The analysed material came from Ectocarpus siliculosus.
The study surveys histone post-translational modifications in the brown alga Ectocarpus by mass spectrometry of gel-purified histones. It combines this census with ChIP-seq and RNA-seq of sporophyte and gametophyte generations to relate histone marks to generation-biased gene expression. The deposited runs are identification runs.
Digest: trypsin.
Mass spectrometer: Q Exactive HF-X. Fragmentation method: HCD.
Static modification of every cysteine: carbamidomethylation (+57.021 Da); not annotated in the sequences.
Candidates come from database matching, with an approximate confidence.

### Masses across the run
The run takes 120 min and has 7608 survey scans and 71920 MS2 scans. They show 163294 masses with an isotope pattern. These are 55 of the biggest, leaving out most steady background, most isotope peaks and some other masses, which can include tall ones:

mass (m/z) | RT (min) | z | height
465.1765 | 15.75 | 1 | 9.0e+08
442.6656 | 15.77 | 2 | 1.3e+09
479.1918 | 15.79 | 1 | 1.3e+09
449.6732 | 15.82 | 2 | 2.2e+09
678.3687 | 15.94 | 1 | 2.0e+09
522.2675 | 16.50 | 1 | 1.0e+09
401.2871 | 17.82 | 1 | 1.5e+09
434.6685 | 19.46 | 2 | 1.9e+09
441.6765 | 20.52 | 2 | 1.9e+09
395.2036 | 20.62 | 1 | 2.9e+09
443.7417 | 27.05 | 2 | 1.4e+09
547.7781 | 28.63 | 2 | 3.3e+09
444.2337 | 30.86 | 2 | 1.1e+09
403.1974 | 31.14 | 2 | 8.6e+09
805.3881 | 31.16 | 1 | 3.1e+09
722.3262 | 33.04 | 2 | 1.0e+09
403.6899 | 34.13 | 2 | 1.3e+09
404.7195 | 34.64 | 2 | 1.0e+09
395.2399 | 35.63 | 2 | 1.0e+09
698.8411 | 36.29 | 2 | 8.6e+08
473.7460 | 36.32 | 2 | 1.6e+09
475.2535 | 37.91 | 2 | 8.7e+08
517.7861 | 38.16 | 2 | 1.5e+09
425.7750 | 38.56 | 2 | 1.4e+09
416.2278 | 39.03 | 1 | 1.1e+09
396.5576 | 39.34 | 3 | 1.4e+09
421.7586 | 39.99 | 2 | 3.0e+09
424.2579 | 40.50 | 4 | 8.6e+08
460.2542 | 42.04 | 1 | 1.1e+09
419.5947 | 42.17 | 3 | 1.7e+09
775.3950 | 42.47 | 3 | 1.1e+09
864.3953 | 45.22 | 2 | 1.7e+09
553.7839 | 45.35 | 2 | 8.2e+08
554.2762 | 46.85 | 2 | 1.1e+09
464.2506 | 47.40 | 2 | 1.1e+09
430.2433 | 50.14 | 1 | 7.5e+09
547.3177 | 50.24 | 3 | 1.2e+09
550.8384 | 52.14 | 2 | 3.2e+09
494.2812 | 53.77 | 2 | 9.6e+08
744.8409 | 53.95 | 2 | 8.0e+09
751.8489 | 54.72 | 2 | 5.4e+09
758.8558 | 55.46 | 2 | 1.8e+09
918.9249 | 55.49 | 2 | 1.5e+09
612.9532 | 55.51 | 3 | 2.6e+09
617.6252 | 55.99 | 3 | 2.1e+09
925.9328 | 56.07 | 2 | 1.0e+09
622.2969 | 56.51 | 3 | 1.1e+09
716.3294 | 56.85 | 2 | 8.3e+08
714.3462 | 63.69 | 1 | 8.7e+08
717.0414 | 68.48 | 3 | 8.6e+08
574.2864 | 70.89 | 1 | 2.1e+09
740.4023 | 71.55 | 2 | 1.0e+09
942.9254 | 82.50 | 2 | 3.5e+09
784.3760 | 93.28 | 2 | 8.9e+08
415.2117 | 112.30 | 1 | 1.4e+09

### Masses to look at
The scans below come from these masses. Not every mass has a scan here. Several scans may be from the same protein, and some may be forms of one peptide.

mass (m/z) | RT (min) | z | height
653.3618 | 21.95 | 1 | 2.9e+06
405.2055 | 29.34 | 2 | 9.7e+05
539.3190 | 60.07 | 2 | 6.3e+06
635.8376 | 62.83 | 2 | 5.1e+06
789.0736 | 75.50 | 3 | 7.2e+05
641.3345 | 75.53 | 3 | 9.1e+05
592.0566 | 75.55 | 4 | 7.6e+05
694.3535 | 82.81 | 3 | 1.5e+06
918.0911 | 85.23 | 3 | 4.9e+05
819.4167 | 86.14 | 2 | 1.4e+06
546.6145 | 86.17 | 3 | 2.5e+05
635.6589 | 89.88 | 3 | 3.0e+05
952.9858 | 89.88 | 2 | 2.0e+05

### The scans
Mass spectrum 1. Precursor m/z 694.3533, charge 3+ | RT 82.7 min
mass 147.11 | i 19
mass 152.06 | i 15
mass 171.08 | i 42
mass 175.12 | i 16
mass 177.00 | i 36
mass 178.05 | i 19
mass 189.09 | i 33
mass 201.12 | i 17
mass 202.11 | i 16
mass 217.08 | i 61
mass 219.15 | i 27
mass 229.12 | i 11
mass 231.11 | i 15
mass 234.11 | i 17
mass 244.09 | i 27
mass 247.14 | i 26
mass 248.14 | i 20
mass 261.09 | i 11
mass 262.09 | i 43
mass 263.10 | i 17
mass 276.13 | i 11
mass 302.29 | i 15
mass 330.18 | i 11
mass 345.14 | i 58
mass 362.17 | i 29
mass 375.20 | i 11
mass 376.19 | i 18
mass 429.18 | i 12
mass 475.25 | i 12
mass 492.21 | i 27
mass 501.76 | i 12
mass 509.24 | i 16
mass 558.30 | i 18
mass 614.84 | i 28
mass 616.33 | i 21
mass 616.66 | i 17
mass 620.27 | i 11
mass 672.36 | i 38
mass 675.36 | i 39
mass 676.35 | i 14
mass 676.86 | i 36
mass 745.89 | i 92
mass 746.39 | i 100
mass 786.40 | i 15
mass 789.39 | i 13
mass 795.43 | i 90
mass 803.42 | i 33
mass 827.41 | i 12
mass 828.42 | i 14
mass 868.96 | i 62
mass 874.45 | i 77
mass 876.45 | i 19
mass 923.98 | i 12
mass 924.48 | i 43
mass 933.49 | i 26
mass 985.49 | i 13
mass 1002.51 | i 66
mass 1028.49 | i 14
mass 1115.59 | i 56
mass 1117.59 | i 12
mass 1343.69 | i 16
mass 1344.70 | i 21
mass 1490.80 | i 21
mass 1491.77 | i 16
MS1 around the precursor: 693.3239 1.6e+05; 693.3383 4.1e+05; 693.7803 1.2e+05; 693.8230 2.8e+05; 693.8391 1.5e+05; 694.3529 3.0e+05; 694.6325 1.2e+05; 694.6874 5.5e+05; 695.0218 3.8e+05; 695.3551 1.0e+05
Peak identities:
- y1, 147.11
- y5, 675.36
- y6, 803.42
- y7, 874.45
- y8, 1002.51
- y8 2+, 501.76
- y9, 1115.59
- y9 2+, 558.30
- y10 2+, 614.84
- y11 2+, 672.36
- y12 2+, 745.89
- y13 2+, 795.43
- y14 2+, 868.96
- b2, 217.08
- b3, 345.14
- b4, 492.21
- y6-NH3, 786.40
- y8-NH3, 985.49
- y15-H2O 2+, 923.98
- y15-NH3 2+, 924.48
- a2, 189.09
- int(DI-CO), 201.12
- int(FV-CO), 219.15
- int(DI), 229.12
- int(DQ), 244.09
- int(FV), 247.14
- int(QF-CO), 248.14
- int(FD), 263.10
- int(QF), 276.13
- int(VFD), 362.17
- int(QFV), 375.20
- int(FDI), 376.19
- int(VFDI), 475.25
- int(FVFD), 509.24
- y12 2+ M+1, 746.39
ID: TDQFVFDILQAQGRWEK
Confidence: 99%
Protein: NAD(P)-binding domain-containing protein (Esi_0159_0056, D7FLF1)

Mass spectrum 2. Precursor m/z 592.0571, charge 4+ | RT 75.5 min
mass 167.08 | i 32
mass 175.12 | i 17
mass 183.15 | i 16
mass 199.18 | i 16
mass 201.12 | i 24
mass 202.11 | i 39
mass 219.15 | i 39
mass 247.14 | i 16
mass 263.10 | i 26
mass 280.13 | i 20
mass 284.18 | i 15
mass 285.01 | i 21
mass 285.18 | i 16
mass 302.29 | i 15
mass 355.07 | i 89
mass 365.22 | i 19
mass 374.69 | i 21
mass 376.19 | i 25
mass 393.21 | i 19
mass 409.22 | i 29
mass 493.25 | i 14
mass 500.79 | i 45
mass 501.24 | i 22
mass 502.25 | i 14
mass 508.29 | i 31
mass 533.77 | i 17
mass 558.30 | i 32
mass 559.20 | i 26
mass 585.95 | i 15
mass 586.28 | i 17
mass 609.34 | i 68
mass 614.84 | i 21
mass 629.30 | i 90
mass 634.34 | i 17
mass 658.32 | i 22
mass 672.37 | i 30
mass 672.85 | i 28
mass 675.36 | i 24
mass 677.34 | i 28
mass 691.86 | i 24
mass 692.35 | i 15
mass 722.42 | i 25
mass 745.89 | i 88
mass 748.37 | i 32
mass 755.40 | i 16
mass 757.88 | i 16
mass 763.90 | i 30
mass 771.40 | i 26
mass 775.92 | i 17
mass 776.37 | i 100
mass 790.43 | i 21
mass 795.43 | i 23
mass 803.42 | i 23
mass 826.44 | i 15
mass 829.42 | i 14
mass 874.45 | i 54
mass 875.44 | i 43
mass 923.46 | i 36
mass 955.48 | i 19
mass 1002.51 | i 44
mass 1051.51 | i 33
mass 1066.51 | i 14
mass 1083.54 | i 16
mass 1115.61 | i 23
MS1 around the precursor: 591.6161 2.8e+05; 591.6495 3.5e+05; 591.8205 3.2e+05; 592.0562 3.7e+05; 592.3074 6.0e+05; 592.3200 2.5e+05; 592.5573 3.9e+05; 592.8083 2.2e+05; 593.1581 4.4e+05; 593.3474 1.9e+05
Relative to scan 1, this peptide measures about 284.16 Da heavier. Shared peaks include scan 1's y6, y7, y8, y9, y9 2+, y10 2+, y12 2+ and y13 2+. Moved by the same mass: that scan's b2 to 501.24 (b4 here), b3 to 629.30 (b5 here), b4 to 776.37 (b6 here).
Peak identities:
- y5, 675.36
- y6, 803.42
- y7, 874.45
- y8, 1002.51
- y9, 1115.61
- y9 2+, 558.30
- y10 2+, 614.84
- y12 2+, 745.89
- y13 2+, 795.43
- b4, 501.24
- b5, 629.30
- b6, 776.37
- b7, 875.44
- y5-NH3, 658.32
- y8-NH3 2+, 493.25
- a6, 748.37
- int(FDI), 376.19
ID: QRTDQFVFDILQAQGRWEK
Confidence: 99%
Protein: NAD(P)-binding domain-containing protein (Esi_0159_0056, D7FLF1)
Likely also present: VFYRDIEQLTVYAR/3 at m/z 591.65, with y1 175.12, b2 247.14, y3 409.22, y4 508.29, y5 609.34, y6 722.42, b7 923.46

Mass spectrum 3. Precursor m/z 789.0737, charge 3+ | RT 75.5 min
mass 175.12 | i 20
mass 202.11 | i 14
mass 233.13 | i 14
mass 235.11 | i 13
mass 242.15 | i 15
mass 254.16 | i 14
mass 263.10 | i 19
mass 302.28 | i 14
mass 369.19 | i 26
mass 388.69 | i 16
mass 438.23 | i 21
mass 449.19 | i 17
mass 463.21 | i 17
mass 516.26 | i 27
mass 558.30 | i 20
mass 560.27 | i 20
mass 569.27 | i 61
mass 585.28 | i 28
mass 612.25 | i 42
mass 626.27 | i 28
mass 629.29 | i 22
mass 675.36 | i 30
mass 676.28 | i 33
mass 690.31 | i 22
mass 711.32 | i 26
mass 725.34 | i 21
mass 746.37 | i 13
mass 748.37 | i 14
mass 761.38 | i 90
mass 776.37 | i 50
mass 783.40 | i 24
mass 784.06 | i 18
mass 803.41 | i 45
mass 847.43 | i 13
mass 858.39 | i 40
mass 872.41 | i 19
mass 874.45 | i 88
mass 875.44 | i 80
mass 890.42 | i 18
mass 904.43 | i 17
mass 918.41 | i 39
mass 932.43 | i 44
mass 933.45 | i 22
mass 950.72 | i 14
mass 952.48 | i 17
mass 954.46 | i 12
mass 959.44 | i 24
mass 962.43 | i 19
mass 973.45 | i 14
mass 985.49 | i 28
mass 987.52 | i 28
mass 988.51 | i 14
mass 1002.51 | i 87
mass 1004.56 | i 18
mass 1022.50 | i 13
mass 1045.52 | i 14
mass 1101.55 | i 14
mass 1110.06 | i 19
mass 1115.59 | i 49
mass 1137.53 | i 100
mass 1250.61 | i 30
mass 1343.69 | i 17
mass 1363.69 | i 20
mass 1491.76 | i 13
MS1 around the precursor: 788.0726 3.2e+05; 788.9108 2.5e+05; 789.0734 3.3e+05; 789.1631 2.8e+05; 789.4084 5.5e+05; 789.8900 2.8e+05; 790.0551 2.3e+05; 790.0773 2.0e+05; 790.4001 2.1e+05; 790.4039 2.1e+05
Same neutral mass as scan 2, at another charge and at about the same time. Recurring here: that scan's b6, b7, y5, y6, y7, y8, y9 and y9 2+.
Peak identities:
- y5, 675.36
- y6, 803.41
- y7, 874.45
- y8, 1002.51
- y9, 1115.59
- y9 2+, 558.30
- y11, 1343.69
- b5, 629.29
- b6, 776.37
- b6 2+, 388.69
- b7, 875.44
- b7 2+, 438.23
- b8, 1022.50
- b9, 1137.53
- b9 2+, 569.27
- b10, 1250.61
- b11, 1363.69
- b12, 1491.76
- b12 2+, 746.37
- b16 2+, 952.48
- b17 2+, 1045.52
- b18 2+, 1110.06
- y8-NH3, 985.49
- b3-NH3, 369.19
- b7-NH3, 858.39
- b9-H2O 2+, 560.27
- b18-NH3 2+, 1101.55
- p-NH3 3+, 783.40
- int(FD-CO), 235.11
- int(LQ), 242.15
- int(FD), 263.10
ID: QRTDQFVFDILQAQGRWEK
Confidence: 99%
Protein: NAD(P)-binding domain-containing protein (Esi_0159_0056, D7FLF1)

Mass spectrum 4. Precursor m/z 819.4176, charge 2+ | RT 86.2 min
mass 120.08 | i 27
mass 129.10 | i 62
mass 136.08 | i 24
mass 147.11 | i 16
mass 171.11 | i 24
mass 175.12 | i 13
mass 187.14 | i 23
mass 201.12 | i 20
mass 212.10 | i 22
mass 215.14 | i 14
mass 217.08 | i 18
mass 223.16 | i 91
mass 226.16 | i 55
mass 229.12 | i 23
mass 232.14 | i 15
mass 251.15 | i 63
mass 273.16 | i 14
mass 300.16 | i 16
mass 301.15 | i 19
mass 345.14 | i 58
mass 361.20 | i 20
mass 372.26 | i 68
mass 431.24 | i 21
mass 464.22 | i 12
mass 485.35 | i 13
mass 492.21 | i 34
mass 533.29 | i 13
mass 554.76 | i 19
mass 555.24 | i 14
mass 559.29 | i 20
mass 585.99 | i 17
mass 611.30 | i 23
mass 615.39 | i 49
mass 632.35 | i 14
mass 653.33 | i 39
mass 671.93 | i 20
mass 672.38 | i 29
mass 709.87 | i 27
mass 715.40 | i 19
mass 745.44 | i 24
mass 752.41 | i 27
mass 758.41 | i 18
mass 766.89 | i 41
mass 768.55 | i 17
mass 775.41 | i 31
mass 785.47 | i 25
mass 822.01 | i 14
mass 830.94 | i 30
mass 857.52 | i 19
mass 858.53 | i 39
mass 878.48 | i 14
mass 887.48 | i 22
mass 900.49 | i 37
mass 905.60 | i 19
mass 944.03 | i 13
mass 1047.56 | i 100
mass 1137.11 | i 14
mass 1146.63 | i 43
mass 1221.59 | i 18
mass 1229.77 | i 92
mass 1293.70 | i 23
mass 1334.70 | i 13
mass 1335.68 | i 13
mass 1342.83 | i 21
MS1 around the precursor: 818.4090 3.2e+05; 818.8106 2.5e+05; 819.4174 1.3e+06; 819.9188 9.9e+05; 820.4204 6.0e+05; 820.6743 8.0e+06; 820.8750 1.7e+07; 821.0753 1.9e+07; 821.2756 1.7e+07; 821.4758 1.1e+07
Relative to scan 1, the neutral mass is about 443.22 Da lighter. The peaks in common include scan 1's b2, b3 and b4. Shifted by that mass: that scan's y5 to 232.14 (y2 here), y7 to 431.24 (y4 here), y8 to 559.29 (y5 here), y9 to 672.38 (y6 here).
Peak identities:
- y1, 175.12
- y2, 232.14
- y4, 431.24
- y5, 559.29
- y6, 672.38
- y7, 785.47
- y8, 900.49
- y9, 1047.56
- y10, 1146.63
- y11, 1293.70
- b2, 217.08
- b3, 345.14
- b4, 492.21
- imm F, 120.08
ID: TDQFVFDILQAQGR
Confidence: 99%
Protein: NAD(P)-binding domain-containing protein (Esi_0159_0056, D7FLF1)

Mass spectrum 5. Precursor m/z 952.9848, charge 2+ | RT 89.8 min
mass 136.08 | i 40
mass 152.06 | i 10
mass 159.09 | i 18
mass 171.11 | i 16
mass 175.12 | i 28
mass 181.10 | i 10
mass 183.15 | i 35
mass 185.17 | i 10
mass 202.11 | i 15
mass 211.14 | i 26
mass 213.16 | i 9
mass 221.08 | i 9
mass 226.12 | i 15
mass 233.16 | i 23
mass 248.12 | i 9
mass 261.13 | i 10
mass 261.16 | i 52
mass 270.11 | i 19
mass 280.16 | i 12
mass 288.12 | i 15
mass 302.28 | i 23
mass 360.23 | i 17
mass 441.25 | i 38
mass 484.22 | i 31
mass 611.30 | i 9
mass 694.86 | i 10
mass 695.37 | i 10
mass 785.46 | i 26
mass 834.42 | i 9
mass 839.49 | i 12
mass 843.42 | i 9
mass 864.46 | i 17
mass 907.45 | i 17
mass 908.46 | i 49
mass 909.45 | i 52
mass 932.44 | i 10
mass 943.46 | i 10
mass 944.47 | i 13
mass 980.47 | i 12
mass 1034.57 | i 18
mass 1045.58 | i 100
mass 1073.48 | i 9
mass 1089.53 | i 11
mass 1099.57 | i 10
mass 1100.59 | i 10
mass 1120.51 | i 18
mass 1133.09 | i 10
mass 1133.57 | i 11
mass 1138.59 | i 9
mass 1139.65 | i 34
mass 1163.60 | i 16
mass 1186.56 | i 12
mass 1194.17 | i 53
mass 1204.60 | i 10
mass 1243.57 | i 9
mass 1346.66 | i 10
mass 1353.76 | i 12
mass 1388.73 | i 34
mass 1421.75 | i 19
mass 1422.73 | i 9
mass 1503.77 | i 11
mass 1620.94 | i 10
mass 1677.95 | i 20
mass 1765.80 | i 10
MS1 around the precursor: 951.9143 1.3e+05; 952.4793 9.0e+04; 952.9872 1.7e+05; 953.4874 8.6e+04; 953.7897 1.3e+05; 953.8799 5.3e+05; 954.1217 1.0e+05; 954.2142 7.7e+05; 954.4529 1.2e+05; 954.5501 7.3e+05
Compared with scan 4, this peptide measures about 267.13 Da heavier. Shared peaks include that scan's y1 and y7. Moved by the same mass: scan 4's b2 to 484.22 (b4 here).
Peak identities:
- y1, 175.12
- y7, 785.46
- y12, 1421.75
- b4, 484.22
- b9, 1120.51
- b11, 1346.66
- p-NH3 2+, 944.47
ID: [Gln->pyro-Glu]-QRTDQFVFDILQAQGR
Confidence: 90%
Protein: NAD(P)-binding domain-containing protein (Esi_0159_0056, D7FLF1)
Likely also present: LFVLPTVPSEVGPVATLPAKEESILPR/3 at m/z 953.88, with b2 261.16, b3 360.23, y10 1139.65, y12 1353.76, y16 1677.95

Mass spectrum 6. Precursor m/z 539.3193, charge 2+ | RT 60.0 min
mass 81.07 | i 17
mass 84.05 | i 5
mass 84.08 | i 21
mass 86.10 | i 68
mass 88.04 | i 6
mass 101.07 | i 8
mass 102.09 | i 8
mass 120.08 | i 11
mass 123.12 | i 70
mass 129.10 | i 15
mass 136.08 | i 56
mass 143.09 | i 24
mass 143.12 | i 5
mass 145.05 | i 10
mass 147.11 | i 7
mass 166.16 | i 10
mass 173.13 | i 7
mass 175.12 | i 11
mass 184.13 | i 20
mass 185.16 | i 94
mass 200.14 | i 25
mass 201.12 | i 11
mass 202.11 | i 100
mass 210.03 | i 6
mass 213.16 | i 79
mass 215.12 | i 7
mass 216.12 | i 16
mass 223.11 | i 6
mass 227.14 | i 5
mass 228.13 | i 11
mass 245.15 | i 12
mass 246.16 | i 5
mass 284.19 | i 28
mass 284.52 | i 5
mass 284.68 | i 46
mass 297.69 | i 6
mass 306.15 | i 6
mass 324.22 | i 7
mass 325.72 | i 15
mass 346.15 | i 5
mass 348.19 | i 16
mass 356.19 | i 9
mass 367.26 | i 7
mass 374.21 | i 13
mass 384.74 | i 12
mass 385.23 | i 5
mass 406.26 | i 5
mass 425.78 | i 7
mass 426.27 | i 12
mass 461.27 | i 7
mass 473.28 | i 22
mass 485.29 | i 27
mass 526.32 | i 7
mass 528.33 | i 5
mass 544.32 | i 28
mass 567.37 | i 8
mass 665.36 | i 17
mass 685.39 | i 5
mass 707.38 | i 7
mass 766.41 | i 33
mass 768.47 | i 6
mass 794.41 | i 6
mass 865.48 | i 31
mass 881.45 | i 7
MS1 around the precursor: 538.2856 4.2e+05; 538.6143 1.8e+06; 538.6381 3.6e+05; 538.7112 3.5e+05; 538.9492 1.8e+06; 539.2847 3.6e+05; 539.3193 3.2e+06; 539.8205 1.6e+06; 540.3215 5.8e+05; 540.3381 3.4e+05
Peak identities:
- y1, 147.11
- y3, 348.19
- y4, 461.27
- y6, 665.36
- y7, 766.41
- y8, 865.48
- b2, 213.16
- y1-H2O, 129.10
- a2, 185.16
- int(TGF), 306.15
- imm K-NH3, 84.08
- imm L/I, 86.10
- imm F, 120.08
ID: VLVTGFLNSK
Confidence: 99%
Protein: NAD(P)-binding domain-containing protein (Esi_0159_0056, D7FLF1)

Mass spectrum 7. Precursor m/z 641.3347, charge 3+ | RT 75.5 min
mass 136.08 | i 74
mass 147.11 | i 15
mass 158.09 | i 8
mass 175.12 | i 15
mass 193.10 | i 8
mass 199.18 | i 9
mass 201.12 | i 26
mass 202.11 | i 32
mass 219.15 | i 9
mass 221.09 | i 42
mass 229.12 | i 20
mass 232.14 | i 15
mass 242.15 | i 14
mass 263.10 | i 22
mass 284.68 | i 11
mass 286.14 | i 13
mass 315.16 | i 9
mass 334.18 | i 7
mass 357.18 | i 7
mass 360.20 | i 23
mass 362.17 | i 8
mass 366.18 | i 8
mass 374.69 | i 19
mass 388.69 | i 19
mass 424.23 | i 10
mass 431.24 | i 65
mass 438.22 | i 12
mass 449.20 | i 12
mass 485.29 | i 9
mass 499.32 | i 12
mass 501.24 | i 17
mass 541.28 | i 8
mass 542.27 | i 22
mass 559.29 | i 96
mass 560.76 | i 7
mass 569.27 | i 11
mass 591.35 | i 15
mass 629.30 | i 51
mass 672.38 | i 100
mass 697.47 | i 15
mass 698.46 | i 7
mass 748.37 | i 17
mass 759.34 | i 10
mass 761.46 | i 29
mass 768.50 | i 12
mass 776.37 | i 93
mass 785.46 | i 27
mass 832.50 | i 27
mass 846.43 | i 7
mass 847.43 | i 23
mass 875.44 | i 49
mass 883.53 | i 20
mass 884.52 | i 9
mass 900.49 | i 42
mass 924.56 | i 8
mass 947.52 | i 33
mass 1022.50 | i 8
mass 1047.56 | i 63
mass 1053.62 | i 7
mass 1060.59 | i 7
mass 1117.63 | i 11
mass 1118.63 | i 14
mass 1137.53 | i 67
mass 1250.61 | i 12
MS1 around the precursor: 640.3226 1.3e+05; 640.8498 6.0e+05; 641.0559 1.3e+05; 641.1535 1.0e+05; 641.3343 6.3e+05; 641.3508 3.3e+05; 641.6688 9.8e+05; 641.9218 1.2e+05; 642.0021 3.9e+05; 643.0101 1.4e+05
Compared with scan 5, the neutral mass is about 17.03 Da heavier. Recurring here: scan 5's y1 and y7. Shifted by that mass: that scan's b4 to 501.24, b9 to 1137.53.
Peak identities:
- y1, 175.12
- y2, 232.14
- y3, 360.20
- y4, 431.24
- y5, 559.29
- y6, 672.38
- y7, 785.46
- y8, 900.49
- y9, 1047.56
- b4, 501.24
- b5, 629.30
- b5 2+, 315.16
- b6, 776.37
- b6 2+, 388.69
- b7, 875.44
- b7 2+, 438.22
- b8, 1022.50
- b9, 1137.53
- b9 2+, 569.27
- b10, 1250.61
- y1-NH3, 158.09
- y5-NH3, 542.27
- b6-NH3, 759.34
- a6, 748.37
- int(DI-CO), 201.12
- int(DI), 229.12
- int(LQ), 242.15
- int(FD), 263.10
- int(VFD), 362.17
ID: QRTDQFVFDILQAQGR
Confidence: 99%
Protein: NAD(P)-binding domain-containing protein (Esi_0159_0056, D7FLF1)
Likely also present: YGLDAGLAM[Oxidation]IIK/2 at m/z 640.85, with y1 147.11, b2 221.09, b3 334.18, b4 449.20, y5 591.35, y7 761.46, y8 832.50, y9 947.52, y11 1117.63

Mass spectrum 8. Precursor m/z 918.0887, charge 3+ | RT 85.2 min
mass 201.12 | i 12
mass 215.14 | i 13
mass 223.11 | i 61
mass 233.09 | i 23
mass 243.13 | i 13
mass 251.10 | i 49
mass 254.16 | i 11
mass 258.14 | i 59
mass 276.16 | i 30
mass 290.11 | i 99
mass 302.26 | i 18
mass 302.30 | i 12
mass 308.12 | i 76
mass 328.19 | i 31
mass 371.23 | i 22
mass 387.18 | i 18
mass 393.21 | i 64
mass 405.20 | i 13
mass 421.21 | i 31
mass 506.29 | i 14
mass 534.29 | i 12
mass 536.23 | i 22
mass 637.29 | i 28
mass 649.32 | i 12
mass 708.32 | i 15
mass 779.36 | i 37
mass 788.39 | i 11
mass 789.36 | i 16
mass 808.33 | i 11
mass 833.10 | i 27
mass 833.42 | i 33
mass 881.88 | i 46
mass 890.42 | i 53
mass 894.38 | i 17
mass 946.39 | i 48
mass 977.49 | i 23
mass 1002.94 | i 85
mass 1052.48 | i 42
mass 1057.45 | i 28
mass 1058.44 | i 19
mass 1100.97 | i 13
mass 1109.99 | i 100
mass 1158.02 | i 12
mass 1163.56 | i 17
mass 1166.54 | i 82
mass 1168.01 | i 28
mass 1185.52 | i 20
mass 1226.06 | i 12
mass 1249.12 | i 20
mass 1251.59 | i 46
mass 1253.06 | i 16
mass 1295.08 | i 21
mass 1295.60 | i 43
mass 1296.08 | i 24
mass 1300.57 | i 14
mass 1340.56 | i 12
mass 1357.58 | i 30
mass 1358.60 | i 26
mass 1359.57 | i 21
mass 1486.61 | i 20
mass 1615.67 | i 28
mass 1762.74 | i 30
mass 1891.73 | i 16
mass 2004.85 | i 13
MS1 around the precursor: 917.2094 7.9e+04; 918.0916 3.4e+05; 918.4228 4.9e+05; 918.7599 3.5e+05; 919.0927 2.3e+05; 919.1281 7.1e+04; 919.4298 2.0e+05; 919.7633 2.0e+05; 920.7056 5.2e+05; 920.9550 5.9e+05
Peak identities:
- y2, 276.16
- y3, 405.20
- y4, 536.23
- y5, 637.29
- y6, 708.32
- y7, 779.36
- y8, 894.38
- y9, 1057.45
- y11, 1300.57
- y12, 1357.58
- y13, 1486.61
- y14, 1615.67
- y14 2+, 808.33
- y15, 1762.74
- y15 2+, 881.88
- y16 2+, 946.39
- y17, 2004.85
- y17 2+, 1002.94
- y18 2+, 1052.48
- y19 2+, 1109.99
- y20 2+, 1166.54
- y22 2+, 1251.59
- y23 2+, 1295.08
- b2, 251.10
- b3, 308.12
- b4, 421.21
- b5, 534.29
- b6, 649.32
- y2-H2O, 258.14
- y3-H2O, 387.18
- y12-NH3, 1340.56
- y19-H2O 2+, 1100.97
- y20-NH3 2+, 1158.02
- b2-H2O, 233.09
- b3-H2O, 290.11
- a2, 223.11
- a4, 393.21
- a5, 506.29
- int(LE-CO), 215.14
- int(LE), 243.13
- int(LDV), 328.19
- int(SGLL), 371.23
ID: YSGLLDVLEFEEGDKYDAATMEEK
Confidence: 99%
Protein: NAD(P)-binding domain-containing protein (Esi_0159_0056, D7FLF1)

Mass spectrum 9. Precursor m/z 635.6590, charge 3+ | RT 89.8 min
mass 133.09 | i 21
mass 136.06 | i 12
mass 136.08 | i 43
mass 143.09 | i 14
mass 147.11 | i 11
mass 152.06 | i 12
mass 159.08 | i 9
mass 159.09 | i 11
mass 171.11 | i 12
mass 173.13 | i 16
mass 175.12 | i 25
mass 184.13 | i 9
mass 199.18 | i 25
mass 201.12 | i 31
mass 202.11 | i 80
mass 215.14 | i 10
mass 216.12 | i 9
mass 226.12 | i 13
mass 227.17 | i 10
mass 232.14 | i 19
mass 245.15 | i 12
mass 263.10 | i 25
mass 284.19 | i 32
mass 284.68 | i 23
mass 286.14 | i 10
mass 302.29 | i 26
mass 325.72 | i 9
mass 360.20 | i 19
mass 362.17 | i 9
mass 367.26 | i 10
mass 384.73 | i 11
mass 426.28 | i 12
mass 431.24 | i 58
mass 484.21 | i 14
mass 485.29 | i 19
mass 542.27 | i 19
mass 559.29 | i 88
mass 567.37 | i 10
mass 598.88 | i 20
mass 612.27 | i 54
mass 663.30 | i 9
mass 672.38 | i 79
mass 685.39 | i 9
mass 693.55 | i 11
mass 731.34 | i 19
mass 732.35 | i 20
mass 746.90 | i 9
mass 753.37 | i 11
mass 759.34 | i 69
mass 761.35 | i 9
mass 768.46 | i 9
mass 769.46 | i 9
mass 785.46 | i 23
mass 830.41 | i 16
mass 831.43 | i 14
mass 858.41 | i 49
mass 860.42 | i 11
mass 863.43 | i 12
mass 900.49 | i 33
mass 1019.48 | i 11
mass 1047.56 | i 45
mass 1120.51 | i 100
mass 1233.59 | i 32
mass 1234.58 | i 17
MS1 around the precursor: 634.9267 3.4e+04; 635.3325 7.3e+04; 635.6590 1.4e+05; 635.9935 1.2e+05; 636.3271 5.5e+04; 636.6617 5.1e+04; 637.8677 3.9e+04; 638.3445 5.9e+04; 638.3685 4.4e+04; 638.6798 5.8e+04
Same neutral mass as scan 5, at another charge and at about the same time. Recurring here: scan 5's b4, b9, y1 and y7.
Peak identities:
- y1, 175.12
- y2, 232.14
- y3, 360.20
- y4, 431.24
- y4 2+, 216.12
- y5, 559.29
- y6, 672.38
- y7, 785.46
- y8, 900.49
- y9, 1047.56
- b4, 484.21
- b5, 612.27
- b6, 759.34
- b7, 858.41
- b9, 1120.51
- b10, 1233.59
- y5-NH3, 542.27
- a7, 830.41
- int(IL-CO), 199.18
- int(IL), 227.17
- int(FD), 263.10
- int(VFD), 362.17
ID: [Gln->pyro-Glu]-QRTDQFVFDILQAQGR
Confidence: 99%
Protein: NAD(P)-binding domain-containing protein (Esi_0159_0056, D7FLF1)

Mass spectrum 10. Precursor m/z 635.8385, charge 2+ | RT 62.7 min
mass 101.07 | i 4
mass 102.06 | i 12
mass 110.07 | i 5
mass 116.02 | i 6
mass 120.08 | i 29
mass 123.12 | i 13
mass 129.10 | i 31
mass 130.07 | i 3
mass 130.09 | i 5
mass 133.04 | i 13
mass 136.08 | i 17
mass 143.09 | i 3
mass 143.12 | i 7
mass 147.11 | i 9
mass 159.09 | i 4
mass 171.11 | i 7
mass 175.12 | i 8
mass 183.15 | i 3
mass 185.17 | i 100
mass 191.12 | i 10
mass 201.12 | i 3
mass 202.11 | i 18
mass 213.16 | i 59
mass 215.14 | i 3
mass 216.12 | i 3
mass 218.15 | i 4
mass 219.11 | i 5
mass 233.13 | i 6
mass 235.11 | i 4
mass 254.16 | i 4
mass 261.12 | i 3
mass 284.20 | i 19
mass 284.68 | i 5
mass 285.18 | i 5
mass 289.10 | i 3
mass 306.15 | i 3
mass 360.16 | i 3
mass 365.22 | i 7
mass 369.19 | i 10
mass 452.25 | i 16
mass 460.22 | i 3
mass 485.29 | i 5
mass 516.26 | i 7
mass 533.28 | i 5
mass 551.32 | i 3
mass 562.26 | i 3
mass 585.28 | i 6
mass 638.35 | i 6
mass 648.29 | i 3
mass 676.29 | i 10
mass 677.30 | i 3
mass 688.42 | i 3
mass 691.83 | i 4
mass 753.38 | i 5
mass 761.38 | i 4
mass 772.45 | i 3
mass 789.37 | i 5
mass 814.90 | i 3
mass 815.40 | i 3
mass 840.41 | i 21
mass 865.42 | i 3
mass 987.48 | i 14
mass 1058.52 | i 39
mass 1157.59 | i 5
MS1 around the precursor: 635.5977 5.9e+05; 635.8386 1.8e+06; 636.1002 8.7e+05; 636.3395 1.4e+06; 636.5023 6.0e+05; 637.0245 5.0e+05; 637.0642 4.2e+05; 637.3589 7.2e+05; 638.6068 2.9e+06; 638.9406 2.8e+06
Peak identities:
- y1, 147.11
- y2, 218.15
- y3, 365.22
- y4, 452.25
- y5, 551.32
- y6, 638.35
- y7, 753.38
- y8, 840.41
- y9, 987.48
- y10, 1058.52
- y11, 1157.59
- b2, 213.16
- b3, 284.20
- y1-H2O, 129.10
- y1-NH3, 130.09
- y2-NH3, 201.12
- a2, 185.17
- int(VA-CO), 143.12
- int(VA), 171.11
- int(AF-CO), 191.12
- int(AF), 219.11
- int(FS), 235.11
- int(AFS), 306.15
- imm F, 120.08
ID: IVAFSDSVSFAK
Confidence: 99%
Protein: NAD(P)-binding domain-containing protein (Esi_0159_0056, D7FLF1)

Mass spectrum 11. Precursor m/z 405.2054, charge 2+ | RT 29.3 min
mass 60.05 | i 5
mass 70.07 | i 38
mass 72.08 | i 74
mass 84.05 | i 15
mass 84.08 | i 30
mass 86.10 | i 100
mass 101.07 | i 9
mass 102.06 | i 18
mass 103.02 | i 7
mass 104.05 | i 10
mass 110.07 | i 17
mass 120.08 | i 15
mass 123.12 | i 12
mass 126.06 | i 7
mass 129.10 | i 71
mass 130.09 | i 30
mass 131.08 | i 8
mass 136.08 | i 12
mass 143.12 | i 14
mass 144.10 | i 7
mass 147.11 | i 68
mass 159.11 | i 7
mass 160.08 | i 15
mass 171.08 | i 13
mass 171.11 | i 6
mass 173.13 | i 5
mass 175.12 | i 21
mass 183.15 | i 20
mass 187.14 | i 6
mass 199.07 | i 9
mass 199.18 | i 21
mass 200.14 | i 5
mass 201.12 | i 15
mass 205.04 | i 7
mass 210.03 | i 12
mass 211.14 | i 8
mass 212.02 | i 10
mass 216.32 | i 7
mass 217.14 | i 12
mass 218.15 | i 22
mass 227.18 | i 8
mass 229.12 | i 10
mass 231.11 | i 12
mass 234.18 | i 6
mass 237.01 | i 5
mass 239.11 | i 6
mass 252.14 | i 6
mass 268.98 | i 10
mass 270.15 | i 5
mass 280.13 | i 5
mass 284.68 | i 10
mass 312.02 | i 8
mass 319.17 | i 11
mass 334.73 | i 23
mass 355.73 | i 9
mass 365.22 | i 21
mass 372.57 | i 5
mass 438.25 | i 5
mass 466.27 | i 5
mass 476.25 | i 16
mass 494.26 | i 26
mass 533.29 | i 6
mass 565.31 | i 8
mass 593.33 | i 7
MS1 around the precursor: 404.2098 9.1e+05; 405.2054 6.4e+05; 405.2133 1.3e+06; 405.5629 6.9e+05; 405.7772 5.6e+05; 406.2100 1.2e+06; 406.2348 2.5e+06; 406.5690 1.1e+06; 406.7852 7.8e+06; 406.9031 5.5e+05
Peak identities:
- y1, 147.11
- y2, 218.15
- y3, 365.22
- y4, 494.26
- y5, 593.33
- y1-H2O, 129.10
- y1-NH3, 130.09
- y2-H2O, 200.14
- y2-NH3, 201.12
- y4-H2O, 476.25
- b2-H2O, 199.07
- a1, 102.06
- imm S, 60.05
- imm V, 72.08
- imm E-H2O, 84.05
- imm K-NH3, 84.08
- imm F, 120.08
ID: ESVEFAK
Confidence: 95%
Protein: NAD(P)-binding domain-containing protein (Esi_0159_0056, D7FLF1)

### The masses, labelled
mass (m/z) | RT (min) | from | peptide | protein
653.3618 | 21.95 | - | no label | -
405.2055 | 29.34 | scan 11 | ESVEFAK | NAD(P)-binding domain-containing protein (D7FLF1)
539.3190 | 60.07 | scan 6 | VLVTGFLNSK | NAD(P)-binding domain-containing protein (D7FLF1)
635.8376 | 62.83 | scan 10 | IVAFSDSVSFAK | NAD(P)-binding domain-containing protein (D7FLF1)
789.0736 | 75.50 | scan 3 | QRTDQFVFDILQAQGRWEK | NAD(P)-binding domain-containing protein (D7FLF1)
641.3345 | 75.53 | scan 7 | QRTDQFVFDILQAQGR | NAD(P)-binding domain-containing protein (D7FLF1)
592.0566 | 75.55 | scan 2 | QRTDQFVFDILQAQGRWEK | NAD(P)-binding domain-containing protein (D7FLF1)
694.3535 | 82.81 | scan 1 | TDQFVFDILQAQGRWEK | NAD(P)-binding domain-containing protein (D7FLF1)
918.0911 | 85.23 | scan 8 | YSGLLDVLEFEEGDKYDAATMEEK | NAD(P)-binding domain-containing protein (D7FLF1)
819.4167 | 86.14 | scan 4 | TDQFVFDILQAQGR | NAD(P)-binding domain-containing protein (D7FLF1)
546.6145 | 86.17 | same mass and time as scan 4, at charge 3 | TDQFVFDILQAQGR | NAD(P)-binding domain-containing protein (D7FLF1)
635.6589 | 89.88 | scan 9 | [Gln->pyro-Glu]-QRTDQFVFDILQAQGR | NAD(P)-binding domain-containing protein (D7FLF1)
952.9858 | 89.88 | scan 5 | [Gln->pyro-Glu]-QRTDQFVFDILQAQGR | NAD(P)-binding domain-containing protein (D7FLF1)

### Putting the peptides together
- Scans 1, 2, 3, 4, 5, 6, 7, 8, 9, 10 and 11: 8 peptides of NAD(P)-binding domain-containing protein (Esi_0159_0056, D7FLF1). These scans cover residues 64-104, 114-137 and 156-162 of its 478 residues.